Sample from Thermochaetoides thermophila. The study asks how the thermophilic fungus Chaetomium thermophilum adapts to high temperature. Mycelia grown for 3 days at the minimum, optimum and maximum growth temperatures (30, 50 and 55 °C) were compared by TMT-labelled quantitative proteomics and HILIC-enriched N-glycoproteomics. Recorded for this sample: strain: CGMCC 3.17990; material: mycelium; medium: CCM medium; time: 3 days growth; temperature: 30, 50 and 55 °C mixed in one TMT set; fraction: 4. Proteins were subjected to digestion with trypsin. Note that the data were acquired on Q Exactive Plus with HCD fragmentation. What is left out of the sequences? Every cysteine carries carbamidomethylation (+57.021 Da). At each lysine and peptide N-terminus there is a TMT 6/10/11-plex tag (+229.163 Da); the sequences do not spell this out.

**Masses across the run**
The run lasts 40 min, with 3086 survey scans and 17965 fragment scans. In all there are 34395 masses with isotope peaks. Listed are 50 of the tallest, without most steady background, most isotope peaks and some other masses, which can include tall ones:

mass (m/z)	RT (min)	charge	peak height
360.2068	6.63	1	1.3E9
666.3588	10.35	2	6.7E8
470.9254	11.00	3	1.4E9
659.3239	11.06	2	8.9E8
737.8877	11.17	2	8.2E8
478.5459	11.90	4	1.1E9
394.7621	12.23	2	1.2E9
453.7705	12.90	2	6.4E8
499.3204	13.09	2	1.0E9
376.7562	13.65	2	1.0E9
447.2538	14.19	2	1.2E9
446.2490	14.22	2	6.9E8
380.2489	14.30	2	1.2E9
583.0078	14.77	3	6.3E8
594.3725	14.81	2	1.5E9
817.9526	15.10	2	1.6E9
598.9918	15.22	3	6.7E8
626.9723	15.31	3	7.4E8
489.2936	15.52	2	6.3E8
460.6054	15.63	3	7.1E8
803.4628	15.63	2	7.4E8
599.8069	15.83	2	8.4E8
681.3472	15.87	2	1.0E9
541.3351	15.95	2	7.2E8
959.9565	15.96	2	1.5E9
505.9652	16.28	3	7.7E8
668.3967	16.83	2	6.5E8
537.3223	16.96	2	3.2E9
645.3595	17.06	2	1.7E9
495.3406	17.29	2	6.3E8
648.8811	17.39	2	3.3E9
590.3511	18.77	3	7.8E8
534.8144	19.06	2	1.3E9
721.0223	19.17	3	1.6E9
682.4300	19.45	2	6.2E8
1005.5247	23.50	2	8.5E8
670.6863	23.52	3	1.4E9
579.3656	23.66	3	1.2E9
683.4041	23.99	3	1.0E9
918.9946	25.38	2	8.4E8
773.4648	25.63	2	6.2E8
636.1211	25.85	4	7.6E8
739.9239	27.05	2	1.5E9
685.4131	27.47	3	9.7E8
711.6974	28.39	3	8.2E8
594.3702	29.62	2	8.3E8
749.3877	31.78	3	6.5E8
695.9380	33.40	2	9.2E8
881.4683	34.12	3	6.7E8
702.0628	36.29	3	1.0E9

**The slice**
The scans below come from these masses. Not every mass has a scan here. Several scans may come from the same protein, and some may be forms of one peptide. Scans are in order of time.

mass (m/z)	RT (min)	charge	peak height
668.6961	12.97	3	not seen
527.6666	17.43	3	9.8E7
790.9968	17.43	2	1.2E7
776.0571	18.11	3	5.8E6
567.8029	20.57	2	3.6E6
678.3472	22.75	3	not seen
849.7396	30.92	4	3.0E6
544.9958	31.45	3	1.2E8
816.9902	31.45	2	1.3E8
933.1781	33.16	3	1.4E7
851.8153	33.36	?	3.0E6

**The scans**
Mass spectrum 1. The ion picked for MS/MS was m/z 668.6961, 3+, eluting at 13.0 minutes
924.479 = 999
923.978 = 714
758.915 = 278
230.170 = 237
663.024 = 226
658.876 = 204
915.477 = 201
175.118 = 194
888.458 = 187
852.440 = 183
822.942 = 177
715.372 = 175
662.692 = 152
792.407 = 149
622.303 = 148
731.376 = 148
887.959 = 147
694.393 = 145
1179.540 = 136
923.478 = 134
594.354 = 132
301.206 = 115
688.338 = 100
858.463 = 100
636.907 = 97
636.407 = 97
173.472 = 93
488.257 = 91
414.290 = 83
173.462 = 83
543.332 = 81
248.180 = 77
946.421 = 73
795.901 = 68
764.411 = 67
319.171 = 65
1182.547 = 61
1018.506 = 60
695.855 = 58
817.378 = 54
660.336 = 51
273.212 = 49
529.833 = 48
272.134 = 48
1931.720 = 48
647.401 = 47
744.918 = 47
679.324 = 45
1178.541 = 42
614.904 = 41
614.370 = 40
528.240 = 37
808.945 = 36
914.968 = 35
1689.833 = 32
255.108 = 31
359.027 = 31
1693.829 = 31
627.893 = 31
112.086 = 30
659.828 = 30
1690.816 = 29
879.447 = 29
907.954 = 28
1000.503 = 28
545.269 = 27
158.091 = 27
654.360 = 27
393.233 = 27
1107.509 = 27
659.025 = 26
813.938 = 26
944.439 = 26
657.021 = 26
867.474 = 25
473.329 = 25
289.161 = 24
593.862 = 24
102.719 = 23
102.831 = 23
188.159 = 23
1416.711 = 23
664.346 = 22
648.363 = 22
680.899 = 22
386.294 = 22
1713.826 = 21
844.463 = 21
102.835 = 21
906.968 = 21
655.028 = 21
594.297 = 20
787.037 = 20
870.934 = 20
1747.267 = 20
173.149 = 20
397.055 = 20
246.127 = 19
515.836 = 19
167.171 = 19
Marked peaks:
| m/z | ion |
|---|---|
| 175.118 | y1 +R |
| 289.161 | y2 +N |
| 488.257 | y4 +QA |
| 688.338 | y6 +AE |
| 817.378 | y7 +E |
| 946.421 | y8 +E |
| 695.855 | y10++ +SK |
| 731.376 | y11++ +A |
| 795.901 | y12++ +E |
| 852.440 | y13++ +I |
| 301.206 | b1 +A |
| 414.290 | b2 +I |
| 543.332 | b3 +E |
| 614.370 | b4 +A |
| 529.833 | b6++ +SK |
| 594.354 | b7++ +E |
| 658.876 | b8++ +E |
| 694.393 | b9++ +A |
| 758.915 | b10++ +E |
| 822.942 | b11++ +Q |
| 858.463 | b12++ +A |
| 915.477 | b13++ +N |
| 158.091 | y1-NH3 |
| 272.134 | y2-NH3 |
| 813.938 | b11-H2O++ |
| 906.968 | b13-NH3++ |
| 273.212 | a1 |
| 386.294 | a2 |
| 662.692 | p-H2O+++ |
| 663.024 | p-NH3+++ |
| 112.086 | R-NH3 immonium |
| 230.170 | tag ion |
Peptide candidates: {"AIEASKEEAEQANR": 0.99}
Looks chimeric with: YNDGIPEGSR (2+, m/z 668.84): y3 319.171, y5 545.269, b3 622.303, b4 679.324, y7 715.372, b5 792.407, y9 944.439, b7 1018.506

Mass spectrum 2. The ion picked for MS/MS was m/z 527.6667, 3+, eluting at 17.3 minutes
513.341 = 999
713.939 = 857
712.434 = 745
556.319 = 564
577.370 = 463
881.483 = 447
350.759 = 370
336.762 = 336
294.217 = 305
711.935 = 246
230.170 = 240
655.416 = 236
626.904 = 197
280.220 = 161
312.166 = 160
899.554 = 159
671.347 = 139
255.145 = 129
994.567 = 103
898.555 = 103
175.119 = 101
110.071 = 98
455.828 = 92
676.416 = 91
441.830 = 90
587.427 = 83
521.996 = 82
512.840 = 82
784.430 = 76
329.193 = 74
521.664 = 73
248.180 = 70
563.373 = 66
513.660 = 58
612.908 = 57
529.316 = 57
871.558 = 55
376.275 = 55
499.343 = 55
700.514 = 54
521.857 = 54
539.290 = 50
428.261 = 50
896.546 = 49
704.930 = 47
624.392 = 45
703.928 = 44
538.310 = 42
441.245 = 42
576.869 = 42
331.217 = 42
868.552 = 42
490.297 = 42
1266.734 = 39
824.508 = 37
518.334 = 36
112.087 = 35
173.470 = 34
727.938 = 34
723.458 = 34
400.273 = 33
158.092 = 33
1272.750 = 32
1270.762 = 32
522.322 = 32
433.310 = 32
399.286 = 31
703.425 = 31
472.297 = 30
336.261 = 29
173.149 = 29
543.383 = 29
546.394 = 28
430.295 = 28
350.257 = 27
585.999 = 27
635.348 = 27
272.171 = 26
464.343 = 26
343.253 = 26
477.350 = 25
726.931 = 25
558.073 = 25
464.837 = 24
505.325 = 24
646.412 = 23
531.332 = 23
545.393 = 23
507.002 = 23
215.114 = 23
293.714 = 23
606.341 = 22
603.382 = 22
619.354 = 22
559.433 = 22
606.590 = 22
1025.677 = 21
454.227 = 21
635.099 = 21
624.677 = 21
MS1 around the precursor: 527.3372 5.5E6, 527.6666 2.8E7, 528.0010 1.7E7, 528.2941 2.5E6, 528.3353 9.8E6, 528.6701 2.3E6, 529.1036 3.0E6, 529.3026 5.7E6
Marked peaks:
| m/z | ion |
|---|---|
| 175.119 | y1 +R |
| 272.171 | y2 +P |
| 329.193 | y3 +G |
| 428.261 | y4 +V |
| 556.319 | y5 +Q |
| 671.347 | y6 +D |
| 784.430 | y7 +L |
| 881.483 | y8 +P |
| 441.245 | y8++ |
| 994.567 | y9 +L |
| 587.427 | b1 +K |
| 294.217 | b1++ |
| 700.514 | b2 +L |
| 350.759 | b2++ |
| 399.286 | b3++ +P |
| 455.828 | b4++ +L |
| 1025.677 | b5 +D |
| 513.341 | b5++ |
| 577.370 | b6++ +Q |
| 626.904 | b7++ +V |
| 655.416 | b8++ +G |
| 158.092 | y1-NH3 |
| 255.145 | y2-NH3 |
| 312.166 | y3-NH3 |
| 539.290 | y5-NH3 |
| 646.412 | b8-H2O++ |
| 559.433 | a1 |
| 521.664 | p-H2O+++ |
| 521.996 | p-NH3+++ |
| 454.227 | int(PLDQ) |
| 112.087 | R-NH3 immonium |
| 230.170 | tag ion |
Peptide candidates: {"KLPLDQVGPR": 0.99}

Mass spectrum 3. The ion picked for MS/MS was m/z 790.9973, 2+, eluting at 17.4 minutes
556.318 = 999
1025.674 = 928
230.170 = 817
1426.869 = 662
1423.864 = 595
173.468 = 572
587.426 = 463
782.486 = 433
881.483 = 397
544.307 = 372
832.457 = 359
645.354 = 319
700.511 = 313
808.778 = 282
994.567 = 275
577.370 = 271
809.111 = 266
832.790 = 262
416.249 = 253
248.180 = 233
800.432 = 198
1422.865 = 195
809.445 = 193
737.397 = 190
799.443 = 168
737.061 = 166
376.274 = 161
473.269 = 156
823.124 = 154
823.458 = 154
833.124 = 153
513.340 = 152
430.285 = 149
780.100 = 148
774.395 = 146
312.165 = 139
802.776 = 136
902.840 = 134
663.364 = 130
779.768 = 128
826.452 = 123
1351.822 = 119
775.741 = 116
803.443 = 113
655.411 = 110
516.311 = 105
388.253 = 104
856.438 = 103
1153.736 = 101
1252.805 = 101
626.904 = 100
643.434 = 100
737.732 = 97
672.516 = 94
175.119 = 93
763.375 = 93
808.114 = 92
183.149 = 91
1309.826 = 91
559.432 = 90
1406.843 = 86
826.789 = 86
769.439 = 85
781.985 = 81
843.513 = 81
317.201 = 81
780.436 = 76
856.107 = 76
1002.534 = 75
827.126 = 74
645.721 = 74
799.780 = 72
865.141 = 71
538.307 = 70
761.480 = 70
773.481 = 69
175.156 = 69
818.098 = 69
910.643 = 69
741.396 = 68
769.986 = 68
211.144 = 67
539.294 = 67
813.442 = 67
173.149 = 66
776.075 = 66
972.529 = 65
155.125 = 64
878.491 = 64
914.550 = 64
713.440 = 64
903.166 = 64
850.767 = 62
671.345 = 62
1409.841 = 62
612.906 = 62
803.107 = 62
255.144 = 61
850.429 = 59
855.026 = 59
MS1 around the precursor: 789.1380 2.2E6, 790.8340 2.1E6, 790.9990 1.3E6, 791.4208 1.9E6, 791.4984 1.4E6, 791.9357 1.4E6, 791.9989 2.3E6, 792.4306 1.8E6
The same neutral mass as scan 2, in a different charge state and at about the same time. Shared peaks include scan 2's b6++, b7++, b8++, y1, y5, y6, y8 and y9.
Marked peaks:
| m/z | ion |
|---|---|
| 175.119 | y1 +R |
| 556.318 | y5 |
| 671.345 | y6 +D |
| 881.483 | y8 +PL |
| 994.567 | y9 +L |
| 587.426 | b1 +K |
| 700.511 | b2 +L |
| 910.643 | b4 +PL |
| 1025.674 | b5 +D |
| 513.340 | b5++ |
| 1153.736 | b6 +Q |
| 577.370 | b6++ |
| 1252.805 | b7 +V |
| 626.904 | b7++ |
| 1309.826 | b8 +G |
| 655.411 | b8++ |
| 255.144 | y2-NH3 |
| 312.165 | y3-NH3 |
| 539.294 | y5-NH3 |
| 559.432 | a1 |
| 672.516 | a2 |
| 781.985 | p-H2O++ |
| 782.486 | p-NH3++ |
| 230.170 | tag ion |
Peptide candidates: {"KLPLDQVGPR": 0.99}

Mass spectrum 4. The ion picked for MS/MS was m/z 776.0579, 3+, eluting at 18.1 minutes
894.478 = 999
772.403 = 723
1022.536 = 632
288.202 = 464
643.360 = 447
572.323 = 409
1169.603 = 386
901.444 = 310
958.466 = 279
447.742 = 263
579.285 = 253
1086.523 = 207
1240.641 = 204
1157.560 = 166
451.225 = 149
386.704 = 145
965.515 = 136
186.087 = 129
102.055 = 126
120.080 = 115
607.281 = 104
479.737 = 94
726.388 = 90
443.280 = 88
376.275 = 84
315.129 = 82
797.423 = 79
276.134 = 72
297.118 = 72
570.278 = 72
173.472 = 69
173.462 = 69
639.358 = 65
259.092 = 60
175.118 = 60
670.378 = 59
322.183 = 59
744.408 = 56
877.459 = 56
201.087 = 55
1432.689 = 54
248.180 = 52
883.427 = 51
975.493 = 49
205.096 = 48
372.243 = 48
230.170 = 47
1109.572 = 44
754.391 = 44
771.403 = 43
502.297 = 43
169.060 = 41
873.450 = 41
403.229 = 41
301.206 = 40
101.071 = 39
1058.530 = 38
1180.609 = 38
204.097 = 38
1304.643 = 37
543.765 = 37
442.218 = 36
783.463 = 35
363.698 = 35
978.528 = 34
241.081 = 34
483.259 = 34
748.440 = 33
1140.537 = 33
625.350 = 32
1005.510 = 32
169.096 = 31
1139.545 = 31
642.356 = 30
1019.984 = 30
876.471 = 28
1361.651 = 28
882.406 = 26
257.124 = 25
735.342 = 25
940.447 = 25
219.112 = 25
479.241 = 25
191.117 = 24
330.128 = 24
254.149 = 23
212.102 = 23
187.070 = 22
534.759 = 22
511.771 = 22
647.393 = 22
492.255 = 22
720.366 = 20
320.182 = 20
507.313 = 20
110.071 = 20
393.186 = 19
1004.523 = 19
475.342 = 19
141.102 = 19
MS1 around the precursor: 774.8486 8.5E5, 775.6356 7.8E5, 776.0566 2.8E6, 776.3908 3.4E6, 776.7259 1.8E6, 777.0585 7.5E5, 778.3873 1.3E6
Marked peaks:
| m/z | ion |
|---|---|
| 175.118 | y1 +R |
| 288.202 | y2 +L |
| 403.229 | y3 +D |
| 502.297 | y4 +V |
| 639.358 | y5 +H |
| 320.182 | y5++ |
| 726.388 | y6 +S |
| 363.698 | y6++ |
| 797.423 | y7 +A |
| 894.478 | y8 +P |
| 447.742 | y8++ |
| 965.515 | y9 +A |
| 483.259 | y9++ |
| 1022.536 | y10 +G |
| 511.771 | y10++ |
| 1169.603 | y11 +F |
| 1240.641 | y12 +A |
| 301.206 | b1 +A |
| 372.243 | b2 +A |
| 443.280 | b3 +A |
| 572.323 | b4 +E |
| 643.360 | b5 +A |
| 772.403 | b6 +E |
| 901.444 | b7 +E |
| 958.466 | b8 +G |
| 1086.523 | b9 +Q |
| 1157.560 | b10 +A |
| 1361.651 | b12 +FG |
| 1432.689 | b13 +A |
| 1019.984 | b19++ |
| 876.471 | y8-H2O |
| 877.459 | y8-NH3 |
| 1004.523 | y10-H2O |
| 1005.510 | y10-NH3 |
| 625.350 | b5-H2O |
| 754.391 | b6-H2O |
| 883.427 | b7-H2O |
| 940.447 | b8-H2O |
| 1139.545 | b10-H2O |
| 1140.537 | b10-NH3 |
| 744.408 | a6 |
| 873.450 | a7 |
| 1058.530 | a9 |
| 141.102 | int(AP-CO) |
| 169.060 | int(EG-H2O) |
| 169.096 | int(AP) |
| 186.087 | int(GQ) |
| 187.070 | int(EG) |
| 191.117 | int(AF-CO) |
| 201.087 | int(AE) |
| 205.096 | int(FG) |
| 219.112 | int(AF) |
| 241.081 | int(EE-H2O) |
| 257.124 | int(GQA) |
| 259.092 | int(EE) |
| 276.134 | int(AFG) |
| 297.118 | int(EGQ-H2O) |
| 315.129 | int(EGQ) |
| 330.128 | int(EAE) |
| 393.186 | int(PASH) |
| 492.255 | int(PASHV) |
| 607.281 | int(PASHVD) |
| 101.071 | Q immonium |
| 102.055 | E immonium |
| 110.071 | H immonium |
| 120.080 | F immonium |
| 230.170 | tag ion |
Peptide candidates: {"AAAEAEEGQAFGAPASHVDLR": 0.99}

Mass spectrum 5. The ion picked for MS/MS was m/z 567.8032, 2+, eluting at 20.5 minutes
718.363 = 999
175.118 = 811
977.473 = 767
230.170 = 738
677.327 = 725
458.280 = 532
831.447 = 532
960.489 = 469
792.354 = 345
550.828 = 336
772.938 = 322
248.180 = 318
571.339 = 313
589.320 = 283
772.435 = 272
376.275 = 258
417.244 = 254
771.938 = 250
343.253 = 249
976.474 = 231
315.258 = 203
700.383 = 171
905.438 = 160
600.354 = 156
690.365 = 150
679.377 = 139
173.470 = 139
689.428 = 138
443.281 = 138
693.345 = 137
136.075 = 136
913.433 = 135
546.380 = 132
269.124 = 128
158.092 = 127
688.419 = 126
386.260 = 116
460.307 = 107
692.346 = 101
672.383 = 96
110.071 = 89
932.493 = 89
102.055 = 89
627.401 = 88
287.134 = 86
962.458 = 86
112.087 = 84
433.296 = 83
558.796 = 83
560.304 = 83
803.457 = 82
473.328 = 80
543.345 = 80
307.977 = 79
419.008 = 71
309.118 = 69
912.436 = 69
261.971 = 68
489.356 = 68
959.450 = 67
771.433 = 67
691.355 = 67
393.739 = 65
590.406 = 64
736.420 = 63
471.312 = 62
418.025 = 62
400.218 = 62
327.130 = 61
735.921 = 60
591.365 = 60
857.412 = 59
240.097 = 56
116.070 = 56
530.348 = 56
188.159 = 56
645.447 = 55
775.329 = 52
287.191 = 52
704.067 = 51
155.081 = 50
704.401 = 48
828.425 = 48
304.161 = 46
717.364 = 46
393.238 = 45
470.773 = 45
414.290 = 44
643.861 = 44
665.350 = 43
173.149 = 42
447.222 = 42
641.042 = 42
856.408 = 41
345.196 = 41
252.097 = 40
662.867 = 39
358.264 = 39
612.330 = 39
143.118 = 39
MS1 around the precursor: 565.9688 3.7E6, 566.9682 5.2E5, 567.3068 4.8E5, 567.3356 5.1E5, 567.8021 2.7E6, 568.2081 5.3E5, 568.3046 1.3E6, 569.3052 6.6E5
Marked peaks:
| m/z | ion |
|---|---|
| 175.118 | y1 +R |
| 304.161 | y2 +E |
| 417.244 | y3 +L |
| 677.327 | y5 +ME |
| 792.354 | y6 +D |
| 343.253 | b1 +I |
| 458.280 | b2 +D |
| 589.320 | b3 +M |
| 718.363 | b4 +E |
| 831.447 | b5 +L |
| 960.489 | b6 +E |
| 158.092 | y1-NH3 |
| 287.134 | y2-NH3 |
| 400.218 | y3-NH3 |
| 775.329 | y6-NH3 |
| 315.258 | a1 |
| 690.365 | a4 |
| 803.457 | a5 |
| 932.493 | a6 |
| 558.796 | p-H2O++ |
| 102.055 | E immonium |
| 112.087 | R-NH3 immonium |
| 230.170 | tag ion |
Peptide candidates: {"IDMELER": 0.99}

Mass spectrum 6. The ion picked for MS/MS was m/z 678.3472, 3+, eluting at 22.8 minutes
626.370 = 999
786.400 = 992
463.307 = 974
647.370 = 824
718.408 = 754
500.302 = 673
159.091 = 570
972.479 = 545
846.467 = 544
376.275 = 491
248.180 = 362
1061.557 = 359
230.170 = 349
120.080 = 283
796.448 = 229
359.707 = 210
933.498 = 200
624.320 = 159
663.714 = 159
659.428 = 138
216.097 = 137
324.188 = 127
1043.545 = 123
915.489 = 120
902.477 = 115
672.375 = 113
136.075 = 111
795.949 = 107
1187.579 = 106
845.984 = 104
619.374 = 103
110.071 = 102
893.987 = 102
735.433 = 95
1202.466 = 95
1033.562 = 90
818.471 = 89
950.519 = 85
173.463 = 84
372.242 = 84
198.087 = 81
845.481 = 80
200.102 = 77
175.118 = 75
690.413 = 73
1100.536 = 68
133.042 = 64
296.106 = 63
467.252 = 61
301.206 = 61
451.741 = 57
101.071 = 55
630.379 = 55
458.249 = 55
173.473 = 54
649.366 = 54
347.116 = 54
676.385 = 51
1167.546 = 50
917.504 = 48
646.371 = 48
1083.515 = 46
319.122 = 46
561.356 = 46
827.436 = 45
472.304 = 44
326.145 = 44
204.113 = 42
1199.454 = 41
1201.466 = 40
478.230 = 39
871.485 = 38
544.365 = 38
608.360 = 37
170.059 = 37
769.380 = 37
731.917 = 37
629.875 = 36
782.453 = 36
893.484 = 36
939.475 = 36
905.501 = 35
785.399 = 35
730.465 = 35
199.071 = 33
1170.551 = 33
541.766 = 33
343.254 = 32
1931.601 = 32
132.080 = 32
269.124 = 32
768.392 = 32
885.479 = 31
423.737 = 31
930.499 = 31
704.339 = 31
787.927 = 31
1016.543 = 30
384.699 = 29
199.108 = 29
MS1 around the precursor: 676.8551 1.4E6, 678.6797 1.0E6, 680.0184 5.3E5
Marked peaks:
| m/z | ion |
|---|---|
| 376.275 | y1 +K |
| 463.307 | y2 +S |
| 626.370 | y3 +Y |
| 786.400 | y4 +C |
| 972.479 | y5 +W |
| 1100.536 | y6 +Q |
| 1187.579 | y7 +S |
| 301.206 | b1 +A |
| 372.242 | b2 +A |
| 500.302 | b3 +Q |
| 647.370 | b4 +F |
| 718.408 | b5 +A |
| 846.467 | b6 +Q |
| 933.498 | b7 +S |
| 1061.557 | b8 +Q |
| 608.360 | y3-H2O |
| 768.392 | y4-H2O |
| 769.380 | y4-NH3 |
| 384.699 | y4-H2O++ |
| 478.230 | y5-NH3++ |
| 1083.515 | y6-NH3 |
| 541.766 | y6-H2O++ |
| 1170.551 | y7-NH3 |
| 915.489 | b7-H2O |
| 1043.545 | b8-H2O |
| 472.304 | a3 |
| 619.374 | a4 |
| 690.413 | a5 |
| 818.471 | a6 |
| 905.501 | a7 |
| 1033.562 | a8 |
| 198.087 | int(QS-H2O) |
| 200.102 | int(AQ) |
| 216.097 | int(QS) |
| 319.122 | int(WC-CO) |
| 347.116 | int(WC) |
| 101.071 | Q immonium |
| 120.080 | F immonium |
| 133.042 | C(cam) immonium |
| 136.075 | Y immonium |
| 159.091 | W immonium |
| 230.170 | tag ion |
Peptide candidates: {"AAQFAQSQWCYSK": 0.99}

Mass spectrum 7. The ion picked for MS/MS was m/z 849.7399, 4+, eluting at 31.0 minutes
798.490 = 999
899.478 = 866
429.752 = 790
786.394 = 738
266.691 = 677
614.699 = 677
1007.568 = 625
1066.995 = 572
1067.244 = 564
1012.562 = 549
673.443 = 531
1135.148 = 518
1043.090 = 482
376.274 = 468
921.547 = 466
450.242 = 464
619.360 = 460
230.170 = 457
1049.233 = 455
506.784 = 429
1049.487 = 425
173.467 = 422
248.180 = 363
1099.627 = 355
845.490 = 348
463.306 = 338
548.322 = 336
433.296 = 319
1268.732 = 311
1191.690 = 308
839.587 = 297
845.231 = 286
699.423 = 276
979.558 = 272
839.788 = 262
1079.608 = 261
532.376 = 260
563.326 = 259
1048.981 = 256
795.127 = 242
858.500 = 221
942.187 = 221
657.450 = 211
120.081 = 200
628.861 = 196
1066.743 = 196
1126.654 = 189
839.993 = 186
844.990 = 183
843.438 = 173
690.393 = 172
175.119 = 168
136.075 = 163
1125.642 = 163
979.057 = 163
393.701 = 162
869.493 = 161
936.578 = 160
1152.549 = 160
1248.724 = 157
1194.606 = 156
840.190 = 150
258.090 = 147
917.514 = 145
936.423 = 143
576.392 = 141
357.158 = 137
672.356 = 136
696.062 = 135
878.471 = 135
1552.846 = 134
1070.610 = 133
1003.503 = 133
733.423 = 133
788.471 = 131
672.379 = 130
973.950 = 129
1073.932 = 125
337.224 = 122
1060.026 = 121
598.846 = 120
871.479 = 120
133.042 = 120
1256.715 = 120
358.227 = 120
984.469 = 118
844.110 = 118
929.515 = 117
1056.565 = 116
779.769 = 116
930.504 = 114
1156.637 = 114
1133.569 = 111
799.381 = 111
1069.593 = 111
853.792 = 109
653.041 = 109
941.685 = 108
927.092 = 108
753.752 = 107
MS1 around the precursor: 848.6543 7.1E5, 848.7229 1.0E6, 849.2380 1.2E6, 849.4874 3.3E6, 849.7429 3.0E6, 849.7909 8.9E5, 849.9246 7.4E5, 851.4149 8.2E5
Marked peaks:
| m/z | ion |
|---|---|
| 175.119 | y1 +R |
| 532.376 | y2 +K |
| 266.691 | y2++ |
| 858.500 | y5 +NPD |
| 429.752 | y5++ |
| 1256.715 | y9 |
| 628.861 | y9++ |
| 921.547 | y12++ +KLD |
| 614.699 | y12+++ |
| 979.057 | y13++ +N(deam) |
| 653.041 | y13+++ |
| 1007.568 | y14++ +G |
| 1043.090 | y15++ +A |
| 1099.627 | y16++ +L |
| 733.423 | y16+++ |
| 1135.148 | y17++ +A |
| 1191.690 | y18++ +I |
| 358.227 | b1 +Q |
| 672.356 | b4 +ANE |
| 786.394 | b5 +N |
| 899.478 | b6 +I |
| 1012.562 | b7 +I |
| 1125.642 | b8 +I |
| 1552.846 | b13 |
| 1268.732 | b20++ |
| 871.479 | a6 |
| 844.990 | p-NH3++++ |
| 230.170 | tag ion |
| 979.558 | y13++ 13C |
| 1126.654 | b8 13C |
Peptide candidates: {"QANENIIIALAGN(deam)KLDLVADNPDKR with an M+2 precursor": 0.90}

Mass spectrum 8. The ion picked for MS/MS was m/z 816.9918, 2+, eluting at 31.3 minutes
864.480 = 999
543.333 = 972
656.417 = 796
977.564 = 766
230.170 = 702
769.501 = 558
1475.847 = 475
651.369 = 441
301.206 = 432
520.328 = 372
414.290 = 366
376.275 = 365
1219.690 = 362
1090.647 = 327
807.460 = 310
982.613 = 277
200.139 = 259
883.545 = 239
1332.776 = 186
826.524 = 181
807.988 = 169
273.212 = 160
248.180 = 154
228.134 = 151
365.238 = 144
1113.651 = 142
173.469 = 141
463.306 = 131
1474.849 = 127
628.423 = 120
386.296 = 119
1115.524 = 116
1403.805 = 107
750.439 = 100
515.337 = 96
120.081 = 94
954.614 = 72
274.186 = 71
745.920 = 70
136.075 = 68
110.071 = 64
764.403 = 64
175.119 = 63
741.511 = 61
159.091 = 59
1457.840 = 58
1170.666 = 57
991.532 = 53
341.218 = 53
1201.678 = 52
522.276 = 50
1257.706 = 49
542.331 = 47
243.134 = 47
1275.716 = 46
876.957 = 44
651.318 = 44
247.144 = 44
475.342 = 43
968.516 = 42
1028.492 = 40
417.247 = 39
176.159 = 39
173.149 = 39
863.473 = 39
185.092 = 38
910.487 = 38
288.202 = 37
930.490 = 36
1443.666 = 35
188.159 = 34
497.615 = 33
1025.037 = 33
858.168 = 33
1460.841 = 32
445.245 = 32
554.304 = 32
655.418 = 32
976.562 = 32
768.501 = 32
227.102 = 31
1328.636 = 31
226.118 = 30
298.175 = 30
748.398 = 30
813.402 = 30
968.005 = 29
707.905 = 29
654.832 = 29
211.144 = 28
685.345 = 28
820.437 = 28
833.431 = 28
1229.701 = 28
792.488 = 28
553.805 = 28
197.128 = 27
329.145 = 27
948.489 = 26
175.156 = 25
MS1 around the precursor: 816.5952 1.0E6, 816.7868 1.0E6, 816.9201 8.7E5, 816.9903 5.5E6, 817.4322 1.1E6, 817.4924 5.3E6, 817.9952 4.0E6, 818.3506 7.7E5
Marked peaks:
| m/z | ion |
|---|---|
| 376.275 | y1 +K |
| 463.306 | y2 +S |
| 520.328 | y3 +G |
| 651.369 | y4 +M |
| 750.439 | y5 +V |
| 807.460 | y6 +G |
| 864.480 | y7 +G |
| 977.564 | y8 +L |
| 1090.647 | y9 +I |
| 1219.690 | y10 +E |
| 1332.776 | y11 +I |
| 301.206 | b1 +A |
| 414.290 | b2 +I |
| 543.333 | b3 +E |
| 656.417 | b4 +I |
| 769.501 | b5 +L |
| 826.524 | b6 +G |
| 883.545 | b7 +G |
| 982.613 | b8 +V |
| 1113.651 | b9 +M |
| 1170.666 | b10 +G |
| 1257.706 | b11 +S |
| 1201.678 | y10-H2O |
| 273.212 | a1 |
| 386.296 | a2 |
| 515.337 | a3 |
| 628.423 | a4 |
| 741.511 | a5 |
| 954.614 | a8 |
| 807.988 | p-H2O++ |
| 228.134 | int(LGG) |
| 243.134 | int(IE) |
| 341.218 | int(ILGG) |
| 230.170 | tag ion |
Peptide candidates: {"AIEILGGVMGSK": 0.99}

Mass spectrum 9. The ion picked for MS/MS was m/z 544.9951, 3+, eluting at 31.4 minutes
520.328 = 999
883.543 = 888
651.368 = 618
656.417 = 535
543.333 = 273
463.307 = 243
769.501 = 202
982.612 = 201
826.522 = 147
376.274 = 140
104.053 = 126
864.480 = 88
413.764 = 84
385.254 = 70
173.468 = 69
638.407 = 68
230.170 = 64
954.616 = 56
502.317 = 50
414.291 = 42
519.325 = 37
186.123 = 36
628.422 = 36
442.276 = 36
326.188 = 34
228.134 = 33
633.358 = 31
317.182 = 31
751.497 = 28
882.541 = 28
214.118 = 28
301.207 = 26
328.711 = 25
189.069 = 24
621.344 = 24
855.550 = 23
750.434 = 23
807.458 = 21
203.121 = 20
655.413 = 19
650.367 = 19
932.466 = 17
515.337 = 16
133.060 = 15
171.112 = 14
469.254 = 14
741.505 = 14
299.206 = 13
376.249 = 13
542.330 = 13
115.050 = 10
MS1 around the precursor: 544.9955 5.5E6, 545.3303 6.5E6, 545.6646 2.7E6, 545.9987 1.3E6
Same neutral mass as scan 8, at another charge and at about the same time. The peaks in common include scan 8's b8, y1, y2, y3, y4, y5, y6 and y7.
Marked peaks:
| m/z | ion |
|---|---|
| 376.274 | y1 +K |
| 463.307 | y2 +S |
| 520.328 | y3 +G |
| 651.368 | y4 +M |
| 326.188 | y4++ |
| 750.434 | y5 +V |
| 807.458 | y6 +G |
| 864.480 | y7 +G |
| 301.207 | b1 +A |
| 414.291 | b2 +I |
| 543.333 | b3 +E |
| 656.417 | b4 +I |
| 769.501 | b5 +L |
| 826.522 | b6 +G |
| 883.543 | b7 +G |
| 982.612 | b8 +V |
| 502.317 | y3-H2O |
| 633.358 | y4-H2O |
| 317.182 | y4-H2O++ |
| 638.407 | b4-H2O |
| 751.497 | b5-H2O |
| 515.337 | a3 |
| 628.422 | a4 |
| 741.505 | a5 |
| 855.550 | a7 |
| 954.616 | a8 |
| 115.050 | int(GG) |
| 171.112 | int(LG) |
| 189.069 | int(MG) |
| 214.118 | int(GGV) |
| 228.134 | int(LGG) |
| 104.053 | M immonium |
| 230.170 | tag ion |
Peptide candidates: {"AIEILGGVMGSK": 0.99}

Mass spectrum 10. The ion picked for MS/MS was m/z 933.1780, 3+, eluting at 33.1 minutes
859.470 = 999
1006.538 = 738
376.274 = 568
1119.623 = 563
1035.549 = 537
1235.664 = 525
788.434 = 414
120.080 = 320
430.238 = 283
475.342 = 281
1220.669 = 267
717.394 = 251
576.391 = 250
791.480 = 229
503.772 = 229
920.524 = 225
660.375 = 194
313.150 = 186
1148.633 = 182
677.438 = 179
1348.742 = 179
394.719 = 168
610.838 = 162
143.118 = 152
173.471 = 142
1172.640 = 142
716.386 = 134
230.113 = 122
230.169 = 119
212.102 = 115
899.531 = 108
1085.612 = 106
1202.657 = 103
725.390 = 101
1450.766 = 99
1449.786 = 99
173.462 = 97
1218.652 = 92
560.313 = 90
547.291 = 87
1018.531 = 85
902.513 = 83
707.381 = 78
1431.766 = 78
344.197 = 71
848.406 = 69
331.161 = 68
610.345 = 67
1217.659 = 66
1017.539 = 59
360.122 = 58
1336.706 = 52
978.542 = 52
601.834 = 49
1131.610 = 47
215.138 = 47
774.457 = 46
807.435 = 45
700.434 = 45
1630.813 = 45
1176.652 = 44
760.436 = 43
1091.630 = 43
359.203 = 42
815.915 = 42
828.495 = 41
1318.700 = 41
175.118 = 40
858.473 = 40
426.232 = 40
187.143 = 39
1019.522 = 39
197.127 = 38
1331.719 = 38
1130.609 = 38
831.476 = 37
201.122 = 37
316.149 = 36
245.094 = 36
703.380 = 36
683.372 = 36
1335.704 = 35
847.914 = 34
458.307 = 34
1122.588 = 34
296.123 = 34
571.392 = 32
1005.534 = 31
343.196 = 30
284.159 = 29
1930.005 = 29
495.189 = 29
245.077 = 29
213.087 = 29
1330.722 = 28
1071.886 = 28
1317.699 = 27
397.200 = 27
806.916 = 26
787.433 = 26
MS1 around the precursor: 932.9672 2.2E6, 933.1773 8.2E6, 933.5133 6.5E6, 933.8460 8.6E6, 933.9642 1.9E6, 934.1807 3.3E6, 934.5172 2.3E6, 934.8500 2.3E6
Marked peaks:
| m/z | ion |
|---|---|
| 376.274 | y1 +K |
| 475.342 | y2 +V |
| 576.391 | y3 +T |
| 677.438 | y4 +T |
| 791.480 | y5 +N |
| 920.524 | y6 +E |
| 1035.549 | y7 +D |
| 1148.633 | y8 +L |
| 1235.664 | y9 +S |
| 1176.652 | y20++ |
| 547.291 | b3 +EST |
| 660.375 | b4 +I |
| 717.394 | b5 +G |
| 788.434 | b6 +A |
| 859.470 | b7 +A |
| 1006.538 | b8 +F |
| 1119.623 | b9 +L |
| 1220.669 | b10 +T |
| 1449.786 | b12 +QT |
| 774.457 | y5-NH3 |
| 902.513 | y6-H2O |
| 1017.539 | y7-H2O |
| 1018.531 | y7-NH3 |
| 1131.610 | y8-NH3 |
| 1217.659 | y9-H2O |
| 1202.657 | b10-H2O |
| 1330.722 | b11-H2O |
| 1431.766 | b12-H2O |
| 760.436 | a6 |
| 831.476 | a7 |
| 978.542 | a8 |
| 1091.630 | a9 |
| 187.143 | int(TI-CO) |
| 197.127 | int(TI-H2O) |
| 201.122 | int(IS) |
| 212.102 | int(TQ-H2O) |
| 215.138 | int(TI) |
| 230.113 | int(TQ) |
| 245.077 | int(DE) |
| 313.150 | int(TQT-H2O) |
| 316.149 | int(SLD) |
| 331.161 | int(TQT) |
| 343.196 | int(LTQ) |
| 120.080 | F immonium |
| 230.169 | tag ion |
| 1218.652 | y9-H2O 13C |
| 1331.719 | b11-H2O 13C |
Peptide candidates: {"ESTIGAAFLTQTISLDENTTVK": 0.95}

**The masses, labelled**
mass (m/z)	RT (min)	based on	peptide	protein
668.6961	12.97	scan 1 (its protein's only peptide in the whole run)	AIEASKEEAEQANR	Zinc finger PHD-type domain-containing protein (G0S1F1) (rests on one peptide)
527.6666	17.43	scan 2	KLPLDQVGPR	GTP-binding protein ypt5 (G0SHY4)
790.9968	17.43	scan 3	KLPLDQVGPR	GTP-binding protein ypt5 (G0SHY4)
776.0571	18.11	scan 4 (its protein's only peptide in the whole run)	AAAEAEEGQAFGAPASHVDLR	Calcium channel YVC1-like C-terminal transmembrane domain-containing protein (G0S7D3) (rests on one peptide)
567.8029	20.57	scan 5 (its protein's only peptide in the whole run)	IDMELER	Glutamine-dependent NAD(+) synthetase (G0SGL2) (rests on one peptide)
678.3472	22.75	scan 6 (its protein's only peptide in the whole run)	AAQFAQSQWCYSK	Fumarylacetoacetase-like C-terminal domain-containing protein (G0S640) (rests on one peptide)
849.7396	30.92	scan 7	QANENIIIALAGN(deam)KLDLVADNPDKR with an M+2 precursor	GTP-binding protein ypt5 (G0SHY4)
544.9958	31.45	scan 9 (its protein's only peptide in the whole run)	AIEILGGVMGSK	fumarate hydratase (G0S168) (rests on one peptide)
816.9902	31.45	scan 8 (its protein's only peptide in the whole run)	AIEILGGVMGSK	fumarate hydratase (G0S168) (rests on one peptide)
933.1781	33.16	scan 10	ESTIGAAFLTQTISLDENTTVK	GTP-binding protein ypt5 (G0SHY4)
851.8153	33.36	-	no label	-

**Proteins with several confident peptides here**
- Scans 2, 3, 7 and 10: 3 peptides of GTP-binding protein ypt5 (CTHT_0073810, G0SHY4, Chaetomium thermophilum). These scans cover residues 47-68, 119-143 and 182-191 of its 219 residues.